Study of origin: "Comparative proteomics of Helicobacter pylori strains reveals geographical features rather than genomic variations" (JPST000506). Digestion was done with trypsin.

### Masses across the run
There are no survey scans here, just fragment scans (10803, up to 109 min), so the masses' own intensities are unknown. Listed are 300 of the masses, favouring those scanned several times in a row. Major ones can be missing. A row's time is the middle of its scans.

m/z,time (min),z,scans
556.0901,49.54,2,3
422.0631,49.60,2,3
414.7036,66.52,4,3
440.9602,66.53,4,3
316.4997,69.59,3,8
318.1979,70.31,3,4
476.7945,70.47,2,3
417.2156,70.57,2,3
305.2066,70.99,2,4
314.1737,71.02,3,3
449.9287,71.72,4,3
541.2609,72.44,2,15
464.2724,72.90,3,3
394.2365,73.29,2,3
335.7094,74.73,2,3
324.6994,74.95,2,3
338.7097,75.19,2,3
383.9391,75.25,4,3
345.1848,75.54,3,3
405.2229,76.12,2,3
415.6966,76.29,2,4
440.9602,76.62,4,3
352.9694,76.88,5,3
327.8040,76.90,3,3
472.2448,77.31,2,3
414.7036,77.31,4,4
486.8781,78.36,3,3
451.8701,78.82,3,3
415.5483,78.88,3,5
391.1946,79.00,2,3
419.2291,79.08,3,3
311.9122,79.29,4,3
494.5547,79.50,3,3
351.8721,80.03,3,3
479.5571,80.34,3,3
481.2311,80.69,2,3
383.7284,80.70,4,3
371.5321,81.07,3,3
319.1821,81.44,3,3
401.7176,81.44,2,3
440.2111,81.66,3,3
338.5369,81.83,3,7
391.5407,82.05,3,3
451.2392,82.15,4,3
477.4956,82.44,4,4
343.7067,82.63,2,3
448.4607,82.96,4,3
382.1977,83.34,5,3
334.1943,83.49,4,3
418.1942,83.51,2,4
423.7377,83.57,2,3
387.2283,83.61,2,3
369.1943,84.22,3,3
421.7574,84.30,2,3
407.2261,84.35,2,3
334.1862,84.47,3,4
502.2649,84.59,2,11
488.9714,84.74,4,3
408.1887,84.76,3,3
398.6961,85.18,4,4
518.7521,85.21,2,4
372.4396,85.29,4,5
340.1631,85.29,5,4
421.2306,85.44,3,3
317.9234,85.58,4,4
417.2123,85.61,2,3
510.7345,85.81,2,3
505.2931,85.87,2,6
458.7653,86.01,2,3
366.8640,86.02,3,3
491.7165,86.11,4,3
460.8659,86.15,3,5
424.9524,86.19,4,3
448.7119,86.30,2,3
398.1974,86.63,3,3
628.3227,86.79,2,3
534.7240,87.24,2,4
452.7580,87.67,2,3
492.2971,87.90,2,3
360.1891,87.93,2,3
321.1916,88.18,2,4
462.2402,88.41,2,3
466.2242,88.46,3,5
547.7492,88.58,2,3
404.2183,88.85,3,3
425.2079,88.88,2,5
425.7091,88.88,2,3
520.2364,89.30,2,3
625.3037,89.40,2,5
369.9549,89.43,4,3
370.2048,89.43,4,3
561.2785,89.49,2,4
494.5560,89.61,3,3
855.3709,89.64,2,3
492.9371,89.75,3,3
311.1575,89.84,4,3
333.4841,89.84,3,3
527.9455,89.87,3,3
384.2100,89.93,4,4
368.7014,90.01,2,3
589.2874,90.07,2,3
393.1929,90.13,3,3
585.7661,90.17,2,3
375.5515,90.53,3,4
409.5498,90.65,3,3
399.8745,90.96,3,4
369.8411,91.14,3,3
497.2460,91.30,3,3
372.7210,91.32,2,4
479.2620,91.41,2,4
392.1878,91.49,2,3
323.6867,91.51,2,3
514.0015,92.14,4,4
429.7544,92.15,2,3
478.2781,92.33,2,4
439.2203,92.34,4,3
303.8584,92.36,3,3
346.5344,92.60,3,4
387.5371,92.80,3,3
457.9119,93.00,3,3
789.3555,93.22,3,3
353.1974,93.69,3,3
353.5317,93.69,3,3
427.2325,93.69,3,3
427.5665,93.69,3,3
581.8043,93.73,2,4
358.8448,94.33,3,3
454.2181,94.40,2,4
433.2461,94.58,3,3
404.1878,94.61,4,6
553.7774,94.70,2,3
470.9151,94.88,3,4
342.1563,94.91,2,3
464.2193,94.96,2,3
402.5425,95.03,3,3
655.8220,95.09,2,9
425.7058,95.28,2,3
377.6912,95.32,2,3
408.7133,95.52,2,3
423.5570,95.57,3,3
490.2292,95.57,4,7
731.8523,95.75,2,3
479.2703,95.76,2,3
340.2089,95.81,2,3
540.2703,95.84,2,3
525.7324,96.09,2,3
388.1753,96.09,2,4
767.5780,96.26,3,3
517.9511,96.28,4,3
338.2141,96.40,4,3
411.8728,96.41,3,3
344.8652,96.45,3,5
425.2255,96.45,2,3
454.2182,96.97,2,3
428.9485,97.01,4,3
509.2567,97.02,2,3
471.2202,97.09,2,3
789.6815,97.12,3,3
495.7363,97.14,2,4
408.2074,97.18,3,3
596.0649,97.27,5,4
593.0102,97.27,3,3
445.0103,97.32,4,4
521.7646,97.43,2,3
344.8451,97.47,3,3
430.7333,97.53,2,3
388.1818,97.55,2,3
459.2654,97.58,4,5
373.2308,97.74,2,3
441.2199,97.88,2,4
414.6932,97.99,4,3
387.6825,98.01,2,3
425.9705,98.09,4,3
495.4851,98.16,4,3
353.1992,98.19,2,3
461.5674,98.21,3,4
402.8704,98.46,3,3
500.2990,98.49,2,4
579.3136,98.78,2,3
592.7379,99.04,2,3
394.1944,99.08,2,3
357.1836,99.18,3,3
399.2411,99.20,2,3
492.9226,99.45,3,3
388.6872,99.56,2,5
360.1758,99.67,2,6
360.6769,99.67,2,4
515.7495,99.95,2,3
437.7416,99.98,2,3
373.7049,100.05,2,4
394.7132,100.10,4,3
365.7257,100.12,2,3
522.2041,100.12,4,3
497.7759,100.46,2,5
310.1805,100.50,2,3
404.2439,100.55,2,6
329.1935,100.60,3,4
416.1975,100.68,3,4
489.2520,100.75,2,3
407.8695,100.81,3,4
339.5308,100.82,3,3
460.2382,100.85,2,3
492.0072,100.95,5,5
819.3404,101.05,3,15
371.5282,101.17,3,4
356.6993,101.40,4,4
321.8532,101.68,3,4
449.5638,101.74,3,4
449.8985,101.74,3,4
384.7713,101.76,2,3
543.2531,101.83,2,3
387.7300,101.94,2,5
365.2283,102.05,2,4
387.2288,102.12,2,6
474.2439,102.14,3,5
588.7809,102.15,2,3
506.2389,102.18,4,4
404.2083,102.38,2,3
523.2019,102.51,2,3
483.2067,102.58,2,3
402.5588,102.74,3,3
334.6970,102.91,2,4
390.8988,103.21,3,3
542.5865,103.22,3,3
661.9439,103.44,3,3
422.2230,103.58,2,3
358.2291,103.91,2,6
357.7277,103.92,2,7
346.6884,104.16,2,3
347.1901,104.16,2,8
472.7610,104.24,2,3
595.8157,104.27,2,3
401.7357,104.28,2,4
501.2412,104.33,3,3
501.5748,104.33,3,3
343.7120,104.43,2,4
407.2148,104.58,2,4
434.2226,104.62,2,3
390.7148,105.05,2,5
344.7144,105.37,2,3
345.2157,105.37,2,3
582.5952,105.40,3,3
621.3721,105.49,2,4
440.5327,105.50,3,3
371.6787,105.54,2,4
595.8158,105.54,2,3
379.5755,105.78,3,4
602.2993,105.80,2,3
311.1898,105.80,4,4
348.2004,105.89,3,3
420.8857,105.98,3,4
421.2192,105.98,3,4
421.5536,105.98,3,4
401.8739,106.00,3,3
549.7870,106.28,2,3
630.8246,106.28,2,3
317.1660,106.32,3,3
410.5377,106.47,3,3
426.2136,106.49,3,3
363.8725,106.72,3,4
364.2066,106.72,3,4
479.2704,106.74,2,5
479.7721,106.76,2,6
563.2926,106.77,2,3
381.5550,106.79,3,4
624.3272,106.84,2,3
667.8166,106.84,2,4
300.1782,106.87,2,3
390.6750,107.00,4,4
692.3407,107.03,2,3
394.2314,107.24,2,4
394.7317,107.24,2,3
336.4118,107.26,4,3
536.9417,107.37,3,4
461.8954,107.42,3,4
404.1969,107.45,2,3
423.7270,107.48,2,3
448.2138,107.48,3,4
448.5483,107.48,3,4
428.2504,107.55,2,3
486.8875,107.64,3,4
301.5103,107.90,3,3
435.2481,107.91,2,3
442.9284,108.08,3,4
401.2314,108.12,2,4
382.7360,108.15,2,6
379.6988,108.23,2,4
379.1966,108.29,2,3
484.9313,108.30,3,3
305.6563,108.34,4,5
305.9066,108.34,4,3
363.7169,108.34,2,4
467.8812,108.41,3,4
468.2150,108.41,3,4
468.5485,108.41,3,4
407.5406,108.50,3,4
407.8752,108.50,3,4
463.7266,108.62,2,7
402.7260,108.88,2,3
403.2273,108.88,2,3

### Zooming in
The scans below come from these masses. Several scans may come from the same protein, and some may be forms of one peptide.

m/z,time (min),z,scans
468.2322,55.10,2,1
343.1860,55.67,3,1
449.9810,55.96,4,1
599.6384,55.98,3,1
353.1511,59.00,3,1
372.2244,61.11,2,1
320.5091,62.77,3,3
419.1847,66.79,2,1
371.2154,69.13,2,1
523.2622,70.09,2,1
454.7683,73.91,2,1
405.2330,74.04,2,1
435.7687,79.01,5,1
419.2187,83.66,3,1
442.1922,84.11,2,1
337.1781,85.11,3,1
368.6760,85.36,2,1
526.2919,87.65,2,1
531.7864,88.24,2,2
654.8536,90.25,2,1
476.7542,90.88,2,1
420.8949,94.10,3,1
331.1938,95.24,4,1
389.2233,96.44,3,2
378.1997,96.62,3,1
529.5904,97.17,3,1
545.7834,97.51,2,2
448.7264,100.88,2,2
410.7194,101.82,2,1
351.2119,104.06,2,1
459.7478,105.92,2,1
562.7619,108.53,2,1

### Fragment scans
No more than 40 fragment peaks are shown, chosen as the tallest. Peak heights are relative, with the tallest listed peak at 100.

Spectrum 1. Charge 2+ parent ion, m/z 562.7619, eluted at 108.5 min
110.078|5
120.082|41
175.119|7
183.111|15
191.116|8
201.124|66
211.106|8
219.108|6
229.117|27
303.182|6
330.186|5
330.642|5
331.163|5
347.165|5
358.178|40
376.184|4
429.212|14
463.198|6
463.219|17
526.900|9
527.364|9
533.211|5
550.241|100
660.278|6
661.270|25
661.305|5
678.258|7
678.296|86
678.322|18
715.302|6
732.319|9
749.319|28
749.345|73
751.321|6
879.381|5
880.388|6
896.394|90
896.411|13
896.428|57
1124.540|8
Match: EVFAQSC(+57.02)QR
Confidence in the match: firm, 99%
Assigned peaks:
120.08 Imm-F
175.12 y1
201.12 a2
211.11 b2-H2O
229.12 b2
303.18 y2
330.64 y5-H2O^2+
358.18 b3-H2O
376.18 b3
429.21 b4-H2O
533.21 y4-NH3
550.24 y4
660.28 y5-H2O
661.27 y5-NH3
678.30 y5
732.32 y6-NH3
749.35 y6
879.38 y7-NH3
880.39 y7-NH3 13C
896.41 y7

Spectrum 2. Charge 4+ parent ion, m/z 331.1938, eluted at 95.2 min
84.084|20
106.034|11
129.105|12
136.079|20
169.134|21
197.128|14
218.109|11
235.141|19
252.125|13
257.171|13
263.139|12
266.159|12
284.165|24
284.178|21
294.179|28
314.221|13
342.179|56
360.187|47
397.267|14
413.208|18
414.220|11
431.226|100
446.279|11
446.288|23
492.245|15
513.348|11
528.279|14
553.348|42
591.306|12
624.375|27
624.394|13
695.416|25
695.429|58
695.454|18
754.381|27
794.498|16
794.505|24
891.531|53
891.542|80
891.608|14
Match: KGSSAPVAAGVIHK
Confidence in the match: good, 90%
Assigned peaks:
169.13 int PV-CO
197.13 int PV
342.18 b4-H2O
360.19 b4
413.21 b5-H2O
431.23 b5
446.28 y9^2+
528.28 b6
553.35 y5
624.38 y6
695.42 y7
794.50 y8
891.54 y9

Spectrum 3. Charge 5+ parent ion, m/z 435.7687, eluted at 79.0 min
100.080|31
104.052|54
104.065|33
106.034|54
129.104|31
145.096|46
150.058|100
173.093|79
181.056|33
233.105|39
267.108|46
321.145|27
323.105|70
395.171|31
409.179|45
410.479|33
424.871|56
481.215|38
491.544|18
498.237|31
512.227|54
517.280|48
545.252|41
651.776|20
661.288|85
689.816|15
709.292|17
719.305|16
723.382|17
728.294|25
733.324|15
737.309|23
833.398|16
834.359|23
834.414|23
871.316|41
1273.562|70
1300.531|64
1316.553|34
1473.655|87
Match: no reliable match

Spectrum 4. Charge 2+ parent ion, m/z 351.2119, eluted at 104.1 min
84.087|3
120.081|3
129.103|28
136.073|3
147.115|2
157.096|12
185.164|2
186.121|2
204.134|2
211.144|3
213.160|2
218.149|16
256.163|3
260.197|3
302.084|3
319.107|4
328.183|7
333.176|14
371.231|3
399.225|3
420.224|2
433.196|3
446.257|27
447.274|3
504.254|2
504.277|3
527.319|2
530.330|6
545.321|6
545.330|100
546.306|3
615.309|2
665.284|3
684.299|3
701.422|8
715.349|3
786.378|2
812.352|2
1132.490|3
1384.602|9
Match: GVVLDAK
Confidence in the match: firm, 99%
Assigned peaks:
129.10 a2
147.12 y1
157.10 b2
185.16 int VL-CO
213.16 int VL
218.15 y2
256.16 b3
328.18 int VLD
333.18 y3
446.26 y4
527.32 y5-H2O
545.33 y5

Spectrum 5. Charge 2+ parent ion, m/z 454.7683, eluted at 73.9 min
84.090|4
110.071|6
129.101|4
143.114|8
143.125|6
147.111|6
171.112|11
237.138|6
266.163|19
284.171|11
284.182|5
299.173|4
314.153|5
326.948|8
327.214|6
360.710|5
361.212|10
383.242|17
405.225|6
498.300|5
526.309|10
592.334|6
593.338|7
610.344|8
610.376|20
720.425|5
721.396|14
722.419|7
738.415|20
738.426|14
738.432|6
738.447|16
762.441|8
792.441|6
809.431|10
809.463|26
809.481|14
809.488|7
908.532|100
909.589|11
Match: VAQNIVHK
Confidence in the match: firm, 99%
Assigned peaks:
110.07 Imm-H
129.10 y1-H2O
147.11 y1
171.11 b2
266.16 y2-H2O
284.17 y2
299.17 b3
383.24 y3
526.31 b5
593.34 y5-NH3
610.38 y5
721.40 y6-NH3
738.43 y6
792.44 y7-NH3
809.46 y7
908.53 p

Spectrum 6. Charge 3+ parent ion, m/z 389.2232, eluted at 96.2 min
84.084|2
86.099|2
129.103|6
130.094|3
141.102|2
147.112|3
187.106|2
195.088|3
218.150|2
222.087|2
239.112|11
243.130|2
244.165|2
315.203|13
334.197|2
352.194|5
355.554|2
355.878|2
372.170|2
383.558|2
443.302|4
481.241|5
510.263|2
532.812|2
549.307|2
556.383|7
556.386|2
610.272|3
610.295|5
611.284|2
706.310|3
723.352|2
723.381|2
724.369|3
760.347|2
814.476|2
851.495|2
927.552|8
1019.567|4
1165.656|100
Match: THLEELKPAK
Confidence in the match: firm, 99%
Assigned peaks:
86.10 Imm-L/I
129.10 y1-H2O
147.11 y1
218.15 y2
239.11 b2
315.20 y3
352.19 b3
443.30 y4
481.24 b4
532.81 y9^2+
556.38 y5
610.30 b5
723.38 b6
814.48 y7
927.55 y8
1019.57 b9
1165.66 p

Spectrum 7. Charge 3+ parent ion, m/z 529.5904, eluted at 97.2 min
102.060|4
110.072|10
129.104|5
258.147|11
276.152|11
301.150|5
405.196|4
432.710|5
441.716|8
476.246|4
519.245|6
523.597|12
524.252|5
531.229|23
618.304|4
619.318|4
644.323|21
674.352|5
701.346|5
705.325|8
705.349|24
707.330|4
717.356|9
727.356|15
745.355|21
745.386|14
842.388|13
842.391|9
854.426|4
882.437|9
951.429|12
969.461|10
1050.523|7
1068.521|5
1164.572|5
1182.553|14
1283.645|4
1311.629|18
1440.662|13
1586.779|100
Match: MRNELTHSVNEEK
Confidence in the match: firm, 99%
Assigned peaks:
110.07 Imm-H
258.15 y2-H2O
276.15 y2
301.15 y5-NH3^2+
405.20 y3
432.71 b7-H2O^2+
441.72 b7^2+
519.25 y4
523.60 p-H2O^3+
531.23 b4
618.30 y5
644.32 b5
705.35 y6
727.36 b6-H2O
745.36 b6
842.39 y7
854.43 a7
882.44 b7
951.43 b8-H2O
969.46 b8
1050.52 b9-H2O
1068.52 b9
1164.57 b10-H2O
1182.55 b10
1311.63 b11
1440.66 b12

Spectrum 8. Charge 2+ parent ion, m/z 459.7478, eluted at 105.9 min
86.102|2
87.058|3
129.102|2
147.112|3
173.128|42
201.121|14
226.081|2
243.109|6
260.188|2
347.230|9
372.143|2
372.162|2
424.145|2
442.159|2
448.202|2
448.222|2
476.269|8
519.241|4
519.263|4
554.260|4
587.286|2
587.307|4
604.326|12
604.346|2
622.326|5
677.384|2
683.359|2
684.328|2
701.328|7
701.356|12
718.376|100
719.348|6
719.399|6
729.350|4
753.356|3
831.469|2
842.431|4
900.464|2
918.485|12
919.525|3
Match: SLNQESLK
Confidence in the match: firm, 99%
Assigned peaks:
129.10 y1-H2O
147.11 y1
173.13 a2
201.12 b2
243.11 int NQ
347.23 y3
476.27 y4
554.26 b5-H2O
587.31 y5-NH3
604.33 y5
701.36 y6-NH3
718.38 y6
831.47 y7
918.49 p

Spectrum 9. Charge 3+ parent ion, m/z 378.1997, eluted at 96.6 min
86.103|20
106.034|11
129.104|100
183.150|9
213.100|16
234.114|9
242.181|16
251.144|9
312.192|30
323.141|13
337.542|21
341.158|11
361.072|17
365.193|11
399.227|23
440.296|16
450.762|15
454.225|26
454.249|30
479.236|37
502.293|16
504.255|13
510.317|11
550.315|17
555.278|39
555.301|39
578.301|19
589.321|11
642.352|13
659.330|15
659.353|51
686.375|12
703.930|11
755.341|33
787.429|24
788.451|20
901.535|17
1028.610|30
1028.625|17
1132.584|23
Match: LHNNVTLQGH
Confidence in the match: firm, 99%
Assigned peaks:
213.10 y2
341.16 y3
365.19 b3
454.25 y4
479.24 b4
555.28 y5
578.30 b5
1132.58 p

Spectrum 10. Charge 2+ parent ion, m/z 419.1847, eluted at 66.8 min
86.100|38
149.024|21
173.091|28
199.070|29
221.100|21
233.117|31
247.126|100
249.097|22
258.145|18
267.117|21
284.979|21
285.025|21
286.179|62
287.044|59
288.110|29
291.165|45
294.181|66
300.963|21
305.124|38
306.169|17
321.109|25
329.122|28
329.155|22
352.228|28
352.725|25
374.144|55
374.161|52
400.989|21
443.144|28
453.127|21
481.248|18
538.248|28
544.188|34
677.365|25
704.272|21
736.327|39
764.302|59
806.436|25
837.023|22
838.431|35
Match: no reliable match

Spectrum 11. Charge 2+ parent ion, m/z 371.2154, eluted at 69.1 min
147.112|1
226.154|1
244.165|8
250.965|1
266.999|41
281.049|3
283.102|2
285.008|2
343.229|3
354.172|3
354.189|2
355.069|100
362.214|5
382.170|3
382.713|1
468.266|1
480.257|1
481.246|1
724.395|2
Match: QGNVVPK
Confidence in the match: good, 90%
Assigned peaks:
147.11 y1
226.15 y2-H2O
244.17 y2
283.10 b3-NH3
343.23 y3
362.21 p-H2O^2+
382.17 b4-NH3
480.26 b5-H2O
481.25 b5-NH3

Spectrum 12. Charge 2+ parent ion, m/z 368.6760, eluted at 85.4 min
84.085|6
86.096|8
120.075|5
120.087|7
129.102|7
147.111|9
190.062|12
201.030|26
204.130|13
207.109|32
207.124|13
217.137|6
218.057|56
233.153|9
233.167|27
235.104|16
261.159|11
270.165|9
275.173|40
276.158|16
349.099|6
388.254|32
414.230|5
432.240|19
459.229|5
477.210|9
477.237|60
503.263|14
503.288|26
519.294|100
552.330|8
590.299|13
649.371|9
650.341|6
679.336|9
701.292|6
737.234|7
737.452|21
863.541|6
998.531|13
Match: GC(+57.02)MIAGK
Confidence in the match: firm, 99%
Assigned peaks:
86.10 Imm-L/I
129.10 y1-H2O
147.11 y1
190.06 a2
204.13 y2
218.06 b2
275.17 y3
349.10 b3
388.25 y4
519.29 y5
679.34 y6

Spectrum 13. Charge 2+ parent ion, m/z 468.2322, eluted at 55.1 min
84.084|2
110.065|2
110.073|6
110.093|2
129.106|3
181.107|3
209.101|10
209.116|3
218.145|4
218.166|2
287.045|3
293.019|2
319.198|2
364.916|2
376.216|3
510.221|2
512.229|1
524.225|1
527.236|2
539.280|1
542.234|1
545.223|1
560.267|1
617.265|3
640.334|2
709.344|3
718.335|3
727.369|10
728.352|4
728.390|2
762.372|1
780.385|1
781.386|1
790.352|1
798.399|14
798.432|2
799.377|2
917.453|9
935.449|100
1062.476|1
Match: HASTYGTAK
Confidence in the match: firm, 99%
Assigned peaks:
110.07 Imm-H
181.11 a2
209.10 b2
319.20 y3
376.22 y4
539.28 y5
542.23 b5-H2O
617.27 b6
640.33 y6
709.34 y7-H2O
727.37 y7
780.39 y8-H2O
781.39 y8-NH3
798.40 y8

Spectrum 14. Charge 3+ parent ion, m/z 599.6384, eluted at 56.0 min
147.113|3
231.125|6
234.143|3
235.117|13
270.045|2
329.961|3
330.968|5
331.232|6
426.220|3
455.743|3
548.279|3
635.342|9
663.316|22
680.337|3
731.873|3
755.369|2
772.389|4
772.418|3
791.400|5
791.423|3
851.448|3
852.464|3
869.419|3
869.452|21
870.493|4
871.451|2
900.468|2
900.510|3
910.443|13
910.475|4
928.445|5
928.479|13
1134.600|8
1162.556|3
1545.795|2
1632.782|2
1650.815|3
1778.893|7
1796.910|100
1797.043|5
Match: VYR(+14.02)DDKHPHTAQTSK
Confidence in the match: tentative, 45%
Also possible: VYRD(+14.02)DKHPHTAQTSK - speculative, 35%; VYRDD(+14.02)KHPHTAQTSK - speculative, 5%
The site of the modification is ambiguous.
Assigned peaks for the leading candidate:
147.11 y1
234.14 y2
426.22 y8-H2O^2+
548.28 b4
635.34 y6
663.32 b5
731.87 b12^2+
755.37 y7-NH3
772.39 y7
791.40 b6
851.45 y8-H2O
869.45 y8
900.47 a7
910.44 b7-H2O
928.48 b7
1134.60 y10
1162.56 b9
1632.78 b14-H2O
1650.82 b14
1796.91 p

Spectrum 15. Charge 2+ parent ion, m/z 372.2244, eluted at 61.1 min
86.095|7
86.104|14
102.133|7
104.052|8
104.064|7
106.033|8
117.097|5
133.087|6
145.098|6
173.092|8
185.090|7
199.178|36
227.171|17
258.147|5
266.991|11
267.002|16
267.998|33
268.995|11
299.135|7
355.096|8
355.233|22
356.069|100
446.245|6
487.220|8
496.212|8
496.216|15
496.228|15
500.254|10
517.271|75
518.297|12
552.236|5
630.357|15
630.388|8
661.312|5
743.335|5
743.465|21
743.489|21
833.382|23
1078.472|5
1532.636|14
Match: IIAGNQK
Confidence in the match: tentative, 55%
Assigned peaks:
86.10 Imm-L/I
199.18 a2
227.17 b2
258.15 y2-NH3
355.23 b4
446.25 y4
500.25 y5-NH3
517.27 y5
630.36 y6

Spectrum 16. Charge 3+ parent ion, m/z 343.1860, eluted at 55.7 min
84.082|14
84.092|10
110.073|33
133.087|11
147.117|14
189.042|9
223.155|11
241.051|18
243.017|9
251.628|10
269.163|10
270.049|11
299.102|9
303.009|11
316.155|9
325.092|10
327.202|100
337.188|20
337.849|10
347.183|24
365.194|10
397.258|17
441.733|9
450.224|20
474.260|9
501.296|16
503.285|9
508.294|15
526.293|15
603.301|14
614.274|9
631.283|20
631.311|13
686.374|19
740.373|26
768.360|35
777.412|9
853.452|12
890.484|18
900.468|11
Match: HLNHEHLK
Confidence in the match: good, 95%
Assigned peaks:
84.08 Imm-K-NH3
110.07 Imm-H
223.16 a2
251.63 b4^2+
316.16 b5^2+
337.19 p-H2O^3+
347.18 b3-H2O
365.19 b3
397.26 y3
508.29 y4-H2O
526.29 y4
603.30 a5
614.27 b5-NH3
631.28 b5
768.36 b6
777.41 y6
890.48 y7

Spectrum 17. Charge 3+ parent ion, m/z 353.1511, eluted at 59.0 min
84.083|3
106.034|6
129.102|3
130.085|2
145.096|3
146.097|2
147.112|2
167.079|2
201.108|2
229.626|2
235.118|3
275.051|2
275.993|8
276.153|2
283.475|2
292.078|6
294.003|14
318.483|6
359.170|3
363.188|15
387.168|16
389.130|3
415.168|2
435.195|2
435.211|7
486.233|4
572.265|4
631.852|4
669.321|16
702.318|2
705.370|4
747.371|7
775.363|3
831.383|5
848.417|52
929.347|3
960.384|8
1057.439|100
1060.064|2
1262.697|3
Match: PMC(+57.02)PHC(+57.02)QK
Confidence in the match: good, 90%
Assigned peaks:
129.10 y1-H2O
130.09 y1-NH3
147.11 y1
201.11 a2
389.13 b3
415.17 y6^2+
435.20 y3
572.27 y4
669.32 y5
960.38 y7
1057.44 p

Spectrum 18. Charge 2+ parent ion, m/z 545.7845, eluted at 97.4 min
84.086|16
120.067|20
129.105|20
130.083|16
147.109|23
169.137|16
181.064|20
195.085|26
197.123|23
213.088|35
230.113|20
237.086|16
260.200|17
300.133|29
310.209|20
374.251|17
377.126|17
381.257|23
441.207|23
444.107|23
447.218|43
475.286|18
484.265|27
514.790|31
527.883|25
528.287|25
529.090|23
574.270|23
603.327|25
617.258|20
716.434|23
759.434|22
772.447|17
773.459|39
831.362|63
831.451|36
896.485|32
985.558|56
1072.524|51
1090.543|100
Match: (+57.02)-HHLEQELK
Confidence in the match: fair, 70%
Also possible: H(+57.02)HLEQELK - speculative, 15%
The site of the modification is ambiguous.
Assigned peaks for the leading candidate:
195.09 b1
260.20 y2
574.27 b4
759.43 y6
831.36 b6
896.49 y7

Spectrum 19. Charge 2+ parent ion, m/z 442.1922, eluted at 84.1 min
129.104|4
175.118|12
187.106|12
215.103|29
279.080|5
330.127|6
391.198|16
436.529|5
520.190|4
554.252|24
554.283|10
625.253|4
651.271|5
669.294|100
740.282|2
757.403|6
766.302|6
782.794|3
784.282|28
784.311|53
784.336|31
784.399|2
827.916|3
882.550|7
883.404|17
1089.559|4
Match: VDDYTDR
Confidence in the match: firm, 99%
Assigned peaks:
175.12 y1
187.11 a2
215.10 b2
330.13 b3
391.20 y3
554.25 y4
651.27 y5-H2O
669.29 y5
766.30 y6-H2O
784.31 y6

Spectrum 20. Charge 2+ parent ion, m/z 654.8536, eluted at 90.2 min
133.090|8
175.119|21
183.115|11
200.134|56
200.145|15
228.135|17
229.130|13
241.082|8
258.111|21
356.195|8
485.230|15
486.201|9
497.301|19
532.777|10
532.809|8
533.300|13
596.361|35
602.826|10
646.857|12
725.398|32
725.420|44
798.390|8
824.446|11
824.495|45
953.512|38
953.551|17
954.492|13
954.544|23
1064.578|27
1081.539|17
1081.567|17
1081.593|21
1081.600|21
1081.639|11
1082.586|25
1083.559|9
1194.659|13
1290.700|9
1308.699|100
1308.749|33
Match: NIQEVEVGHKR
Confidence in the match: firm, 99%
Assigned peaks:
175.12 y1
228.14 b2
356.20 b3
485.23 b4
497.30 y4
532.78 y9-NH3^2+
596.36 y5
725.40 y6
953.51 y8
1081.57 y9
1194.66 y10
1308.70 p

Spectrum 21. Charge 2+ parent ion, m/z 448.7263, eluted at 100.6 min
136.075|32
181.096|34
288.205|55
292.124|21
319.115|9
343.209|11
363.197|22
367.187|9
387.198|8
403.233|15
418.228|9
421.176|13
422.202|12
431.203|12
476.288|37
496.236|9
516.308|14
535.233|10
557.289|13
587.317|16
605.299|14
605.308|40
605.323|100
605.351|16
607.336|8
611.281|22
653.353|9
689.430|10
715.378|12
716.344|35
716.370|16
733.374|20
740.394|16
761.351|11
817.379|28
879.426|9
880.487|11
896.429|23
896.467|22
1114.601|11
Match: YQELSTR
Confidence in the match: good, 95%
Assigned peaks:
136.08 Imm-Y
292.12 b2
363.20 y3
421.18 b3
476.29 y4
587.32 y5-H2O
605.32 y5
715.38 y6-H2O
716.37 y6-NH3
733.37 y6

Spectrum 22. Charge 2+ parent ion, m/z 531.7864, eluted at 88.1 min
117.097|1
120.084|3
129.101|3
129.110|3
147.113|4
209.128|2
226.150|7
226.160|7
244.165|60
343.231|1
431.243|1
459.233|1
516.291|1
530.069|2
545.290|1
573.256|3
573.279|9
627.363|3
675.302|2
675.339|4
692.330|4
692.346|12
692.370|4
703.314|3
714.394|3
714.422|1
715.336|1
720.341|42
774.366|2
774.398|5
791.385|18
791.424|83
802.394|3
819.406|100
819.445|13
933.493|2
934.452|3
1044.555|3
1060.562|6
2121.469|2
Match: RTNSGGFVPK
Confidence in the match: firm, 99%
Assigned peaks:
129.10 y1-H2O
147.11 y1
244.17 y2
343.23 y3
459.23 b4
573.28 b6
692.35 a7
703.31 b7-NH3
720.34 b7
802.39 b8-NH3
819.41 b8

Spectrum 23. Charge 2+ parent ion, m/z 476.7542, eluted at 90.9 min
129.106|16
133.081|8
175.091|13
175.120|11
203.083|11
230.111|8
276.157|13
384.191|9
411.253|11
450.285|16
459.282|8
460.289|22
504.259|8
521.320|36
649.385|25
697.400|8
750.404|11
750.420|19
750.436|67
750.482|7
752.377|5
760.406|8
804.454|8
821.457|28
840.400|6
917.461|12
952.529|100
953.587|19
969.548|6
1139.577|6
Match: MATQAFKR
Confidence in the match: firm, 99%
Assigned peaks:
175.09 a2
175.12 y1
203.08 b2
450.29 y3
521.32 y4
649.39 y5
750.42 y6
821.46 y7

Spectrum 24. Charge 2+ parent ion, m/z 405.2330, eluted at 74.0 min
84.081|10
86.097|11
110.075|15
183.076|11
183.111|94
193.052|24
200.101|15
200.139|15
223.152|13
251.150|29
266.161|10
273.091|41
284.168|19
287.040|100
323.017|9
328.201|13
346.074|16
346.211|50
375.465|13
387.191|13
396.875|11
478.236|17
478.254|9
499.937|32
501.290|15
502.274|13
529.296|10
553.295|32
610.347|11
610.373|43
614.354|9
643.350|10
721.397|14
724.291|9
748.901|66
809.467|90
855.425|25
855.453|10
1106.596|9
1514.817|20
Match: AQNIVHK
Confidence in the match: speculative, 25%
Assigned peaks:
84.08 Imm-K-NH3
86.10 Imm-L/I
183.08 b2-NH3
200.10 b2
266.16 y2-H2O
284.17 y2
610.37 y5
721.40 y6-NH3
809.47 p

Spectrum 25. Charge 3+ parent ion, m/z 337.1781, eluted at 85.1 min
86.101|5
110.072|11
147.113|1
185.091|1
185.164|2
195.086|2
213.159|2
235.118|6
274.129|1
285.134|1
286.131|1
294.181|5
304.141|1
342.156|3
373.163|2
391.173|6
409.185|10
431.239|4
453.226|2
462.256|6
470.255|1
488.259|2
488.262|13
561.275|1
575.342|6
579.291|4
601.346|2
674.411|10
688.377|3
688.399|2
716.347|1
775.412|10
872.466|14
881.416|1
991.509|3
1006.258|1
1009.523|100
Match: HPSSLGHFK
Confidence in the match: firm, 99%
Assigned peaks:
110.07 Imm-H
147.11 y1
235.12 b2
294.18 y2
304.14 b3-H2O
342.16 int GHF
391.17 b4-H2O
409.19 b4
431.24 y3
470.26 y4-H2O
488.26 y4
561.28 b6-H2O
579.29 b6
601.35 y5
688.38 y6
716.35 b7
775.41 y7
872.47 y8
1009.52 p

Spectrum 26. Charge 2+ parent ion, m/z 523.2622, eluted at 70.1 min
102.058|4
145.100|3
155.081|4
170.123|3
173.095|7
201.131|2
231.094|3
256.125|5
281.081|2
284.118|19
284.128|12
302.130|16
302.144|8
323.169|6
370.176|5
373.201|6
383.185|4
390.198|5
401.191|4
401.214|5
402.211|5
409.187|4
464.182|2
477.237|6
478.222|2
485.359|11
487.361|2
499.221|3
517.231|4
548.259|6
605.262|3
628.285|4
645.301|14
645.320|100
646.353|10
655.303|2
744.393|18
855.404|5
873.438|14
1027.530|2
Match: ATEVPASNEK
Confidence in the match: firm, 99%
Assigned peaks:
145.10 a2
155.08 b2-H2O
173.10 b2
284.13 b3-H2O
302.13 b3
323.17 y6^2+
370.18 int PASN
383.19 b4-H2O
390.20 y3
477.24 y4
548.26 y5
628.29 y6-NH3
645.32 y6
744.39 y7
855.40 y8-H2O
873.44 y8

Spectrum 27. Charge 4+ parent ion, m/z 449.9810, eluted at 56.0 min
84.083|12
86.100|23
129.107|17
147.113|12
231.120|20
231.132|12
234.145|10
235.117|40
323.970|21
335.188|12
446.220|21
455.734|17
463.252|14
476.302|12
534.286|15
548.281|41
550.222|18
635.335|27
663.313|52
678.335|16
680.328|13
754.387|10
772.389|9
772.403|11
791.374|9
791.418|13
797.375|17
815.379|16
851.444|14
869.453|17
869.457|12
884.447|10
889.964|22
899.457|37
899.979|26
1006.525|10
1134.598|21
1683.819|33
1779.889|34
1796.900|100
Match: VYR(+14.02)DDKHPHTAQTSK
Confidence in the match: tentative, 40%
Also possible: VYRD(+14.02)DKHPHTAQTSK - speculative, 30%; VYRDD(+14.02)KHPHTAQTSK - speculative, 20%
The site of the modification is ambiguous.
Assigned peaks for the leading candidate:
147.11 y1
234.15 y2
335.19 y3
446.22 y4-NH3
455.73 b7-H2O^2+
463.25 y4
534.29 y5
548.28 b4
635.34 y6
663.31 b5
754.39 y7-H2O
772.39 y7
791.42 b6
851.44 y8-H2O
869.45 y8
1006.53 y9
1134.60 y10
1796.90 p

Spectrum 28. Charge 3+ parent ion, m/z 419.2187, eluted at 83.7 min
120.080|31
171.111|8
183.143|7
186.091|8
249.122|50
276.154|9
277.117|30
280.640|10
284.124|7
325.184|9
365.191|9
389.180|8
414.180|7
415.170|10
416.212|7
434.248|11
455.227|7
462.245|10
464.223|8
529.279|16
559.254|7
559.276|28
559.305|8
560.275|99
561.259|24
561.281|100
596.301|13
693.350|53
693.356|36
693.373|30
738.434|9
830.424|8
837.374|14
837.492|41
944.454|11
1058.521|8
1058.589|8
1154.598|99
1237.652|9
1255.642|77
Match: TPINHPYQSAK
Confidence in the match: firm, 99%
Assigned peaks:
171.11 a2
365.19 int INH
389.18 int PYQ
416.21 y4-NH3
462.25 int PINH
464.22 y8-NH3^2+
529.28 y9^2+
596.30 y5
693.36 y6
830.42 y7
944.45 y8
1154.60 y10
1255.64 p

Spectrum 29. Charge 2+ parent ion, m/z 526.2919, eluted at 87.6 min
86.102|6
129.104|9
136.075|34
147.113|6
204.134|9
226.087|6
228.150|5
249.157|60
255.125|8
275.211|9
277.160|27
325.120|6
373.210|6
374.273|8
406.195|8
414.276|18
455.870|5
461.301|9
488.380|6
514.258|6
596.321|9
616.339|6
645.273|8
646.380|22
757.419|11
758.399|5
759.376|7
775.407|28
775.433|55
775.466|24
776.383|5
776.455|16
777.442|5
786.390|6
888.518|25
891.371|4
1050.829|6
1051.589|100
Match: YLENASVKK
Confidence in the match: firm, 99%
Assigned peaks:
136.08 Imm-Y
147.11 y1
249.16 a2
275.21 y2
277.16 b2
374.27 y3
406.20 b3
461.30 y4
646.38 y6
757.42 y7-H2O
758.40 y7-NH3
759.38 b7-H2O
775.43 y7
888.52 y8

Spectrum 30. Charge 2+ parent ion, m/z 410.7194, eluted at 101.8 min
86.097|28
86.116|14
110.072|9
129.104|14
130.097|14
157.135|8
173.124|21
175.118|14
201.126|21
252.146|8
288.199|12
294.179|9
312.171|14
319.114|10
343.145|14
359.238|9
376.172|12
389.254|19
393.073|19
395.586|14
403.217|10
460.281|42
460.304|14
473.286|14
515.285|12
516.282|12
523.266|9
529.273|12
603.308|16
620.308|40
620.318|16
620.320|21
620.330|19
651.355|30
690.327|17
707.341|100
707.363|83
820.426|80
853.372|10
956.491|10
Match: ISC(+57.02)ATIR
Confidence in the match: firm, 99%
Assigned peaks:
86.10 Imm-L/I
173.12 a2
175.12 y1
201.13 b2
288.20 y2
343.15 b3-H2O
389.25 y3
460.28 y4
620.32 y5
690.33 y6-NH3
707.34 y6
820.43 p

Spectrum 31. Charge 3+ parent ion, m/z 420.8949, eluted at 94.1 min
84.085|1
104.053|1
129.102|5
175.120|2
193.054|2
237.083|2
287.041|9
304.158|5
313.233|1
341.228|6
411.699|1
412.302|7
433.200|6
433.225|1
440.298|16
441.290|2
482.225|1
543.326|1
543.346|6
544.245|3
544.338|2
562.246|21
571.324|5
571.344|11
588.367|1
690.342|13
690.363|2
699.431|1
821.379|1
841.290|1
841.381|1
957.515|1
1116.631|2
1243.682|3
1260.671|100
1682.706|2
Match: RLAVMKEEER
Confidence in the match: firm, 99%
Assigned peaks:
104.05 Imm-M
175.12 y1
304.16 y2
313.23 a3
341.23 b3
412.30 a4
433.20 y3
440.30 b4
543.35 a5
544.25 y4-H2O
562.25 y4
571.34 b5
690.34 y5
699.43 b6
821.38 y6
957.52 b8
1260.67 p

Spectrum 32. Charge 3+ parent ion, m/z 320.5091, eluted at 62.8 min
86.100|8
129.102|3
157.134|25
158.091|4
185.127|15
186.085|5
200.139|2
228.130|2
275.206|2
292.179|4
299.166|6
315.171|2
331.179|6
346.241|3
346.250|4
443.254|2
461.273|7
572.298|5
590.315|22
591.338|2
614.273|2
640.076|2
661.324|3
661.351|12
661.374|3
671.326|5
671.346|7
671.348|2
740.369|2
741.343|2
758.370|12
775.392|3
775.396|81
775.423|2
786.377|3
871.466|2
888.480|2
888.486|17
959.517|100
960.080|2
Match: ALNAEDAKK
Confidence in the match: firm, 99%
Assigned peaks:
129.10 y1-H2O
157.13 a2
158.09 int NA-CO
185.13 b2
186.09 int NA
200.14 int AK
275.21 y2
299.17 b3
331.18 y6^2+
346.24 y3
443.25 y4-H2O
461.27 y4
572.30 y5-H2O
590.32 y5
614.27 b6
661.35 y6
758.37 y7-NH3
775.40 y7
871.47 y8-NH3
888.48 y8
959.52 p

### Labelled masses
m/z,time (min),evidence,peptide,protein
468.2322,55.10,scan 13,HASTYGTAK,pgk
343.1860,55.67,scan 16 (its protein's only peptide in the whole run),HLNHEHLK,gltX2 (rests on one peptide)
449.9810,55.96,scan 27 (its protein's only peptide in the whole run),VYR(+14.02)DDKHPHTAQTSK (site uncertain),rplM (rests on one peptide)
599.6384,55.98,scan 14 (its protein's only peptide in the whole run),VYR(+14.02)DDKHPHTAQTSK (site uncertain),rplM (rests on one peptide)
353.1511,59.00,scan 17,PMC(+57.02)PHC(+57.02)QK,dsbK
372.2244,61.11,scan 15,IIAGNQK (uncertain),"a variant or close relative of glyS, if the peptide is right"
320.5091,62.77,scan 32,ALNAEDAKK,DUF1104 domain-containing protein (A0AAD1DAZ3)
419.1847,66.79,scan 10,unknown,-
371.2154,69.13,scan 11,QGNVVPK,ggt
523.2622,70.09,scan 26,ATEVPASNEK,luxS
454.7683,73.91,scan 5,VAQNIVHK,Tumor necrosis factor alpha-inducing protein (A0A024C515)
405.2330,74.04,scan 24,AQNIVHK (only a guess),"Tumor necrosis factor alpha-inducing protein (A0A024C515), if the peptide is right"
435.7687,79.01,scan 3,unknown,-
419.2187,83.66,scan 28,TPINHPYQSAK,pheT
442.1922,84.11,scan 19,VDDYTDR,HP_1445 (or a close relative)
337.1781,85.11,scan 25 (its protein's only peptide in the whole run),HPSSLGHFK,rfaD (rests on one peptide)
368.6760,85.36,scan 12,GC(+57.02)MIAGK,lpxA
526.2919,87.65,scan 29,YLENASVKK,leuS
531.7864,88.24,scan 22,RTNSGGFVPK,Neuraminyllactose-binding hemagglutinin (A0AAC8SAL5)
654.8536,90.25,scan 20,NIQEVEVGHKR,a variant or close relative of pgk
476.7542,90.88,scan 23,MATQAFKR,Beta-lactamase (A0ABD7CCH6)
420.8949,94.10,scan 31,RLAVMKEEER,DUF1104 domain-containing protein (A0ABD7CAW1)
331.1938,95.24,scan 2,KGSSAPVAAGVIHK,ychF
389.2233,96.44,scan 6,THLEELKPAK,ychF
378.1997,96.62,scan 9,LHNNVTLQGH,lpxA
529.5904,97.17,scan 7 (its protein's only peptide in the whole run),MRNELTHSVNEEK,Flagellar assembly protein FliH (A0AB36KE81) (rests on one peptide)
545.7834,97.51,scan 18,(+57.02)-HHLEQELK (site uncertain),Carboxyl-terminal protease (A0A6F8E842)
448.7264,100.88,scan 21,YQELSTR,Poly E-rich protein (A0AAE7P663)
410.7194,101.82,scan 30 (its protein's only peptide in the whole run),ISC(+57.02)ATIR,hrcA (rests on one peptide)
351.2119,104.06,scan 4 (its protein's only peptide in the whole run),GVVLDAK,Hydroxyacid dehydrogenase (A0AB36S3N4) (rests on one peptide)
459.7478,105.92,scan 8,SLNQESLK,Poly E-rich protein (A0AAE7P663)
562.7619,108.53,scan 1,EVFAQSC(+57.02)QR,Cytochrome c1 (A0A438PY34)

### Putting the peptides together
- Scans 2 and 6: 2 peptides of Ribosome-binding ATPase YchF (ychF, A0A1Q9J8R5). These scans cover residues 170-179 and 300-313 of its 366 residues.
- Scans 8 and 21: 2 peptides of Poly E-rich protein (HG562_01865, A0AAE7P663). These scans cover residues 33-39 and 538-545 of its 566 residues.
- Scans 9 and 12: 2 peptides of Acyl-[acyl-carrier-protein]--UDP-N-acetylglucosamine O-acyltransferase (lpxA, O25927). These scans cover residues 40-49 and 164-170 of its 270 residues.
- Scans 13 and 20: 2 peptides of Phosphoglycerate kinase (pgk, P56154) or of its close relatives.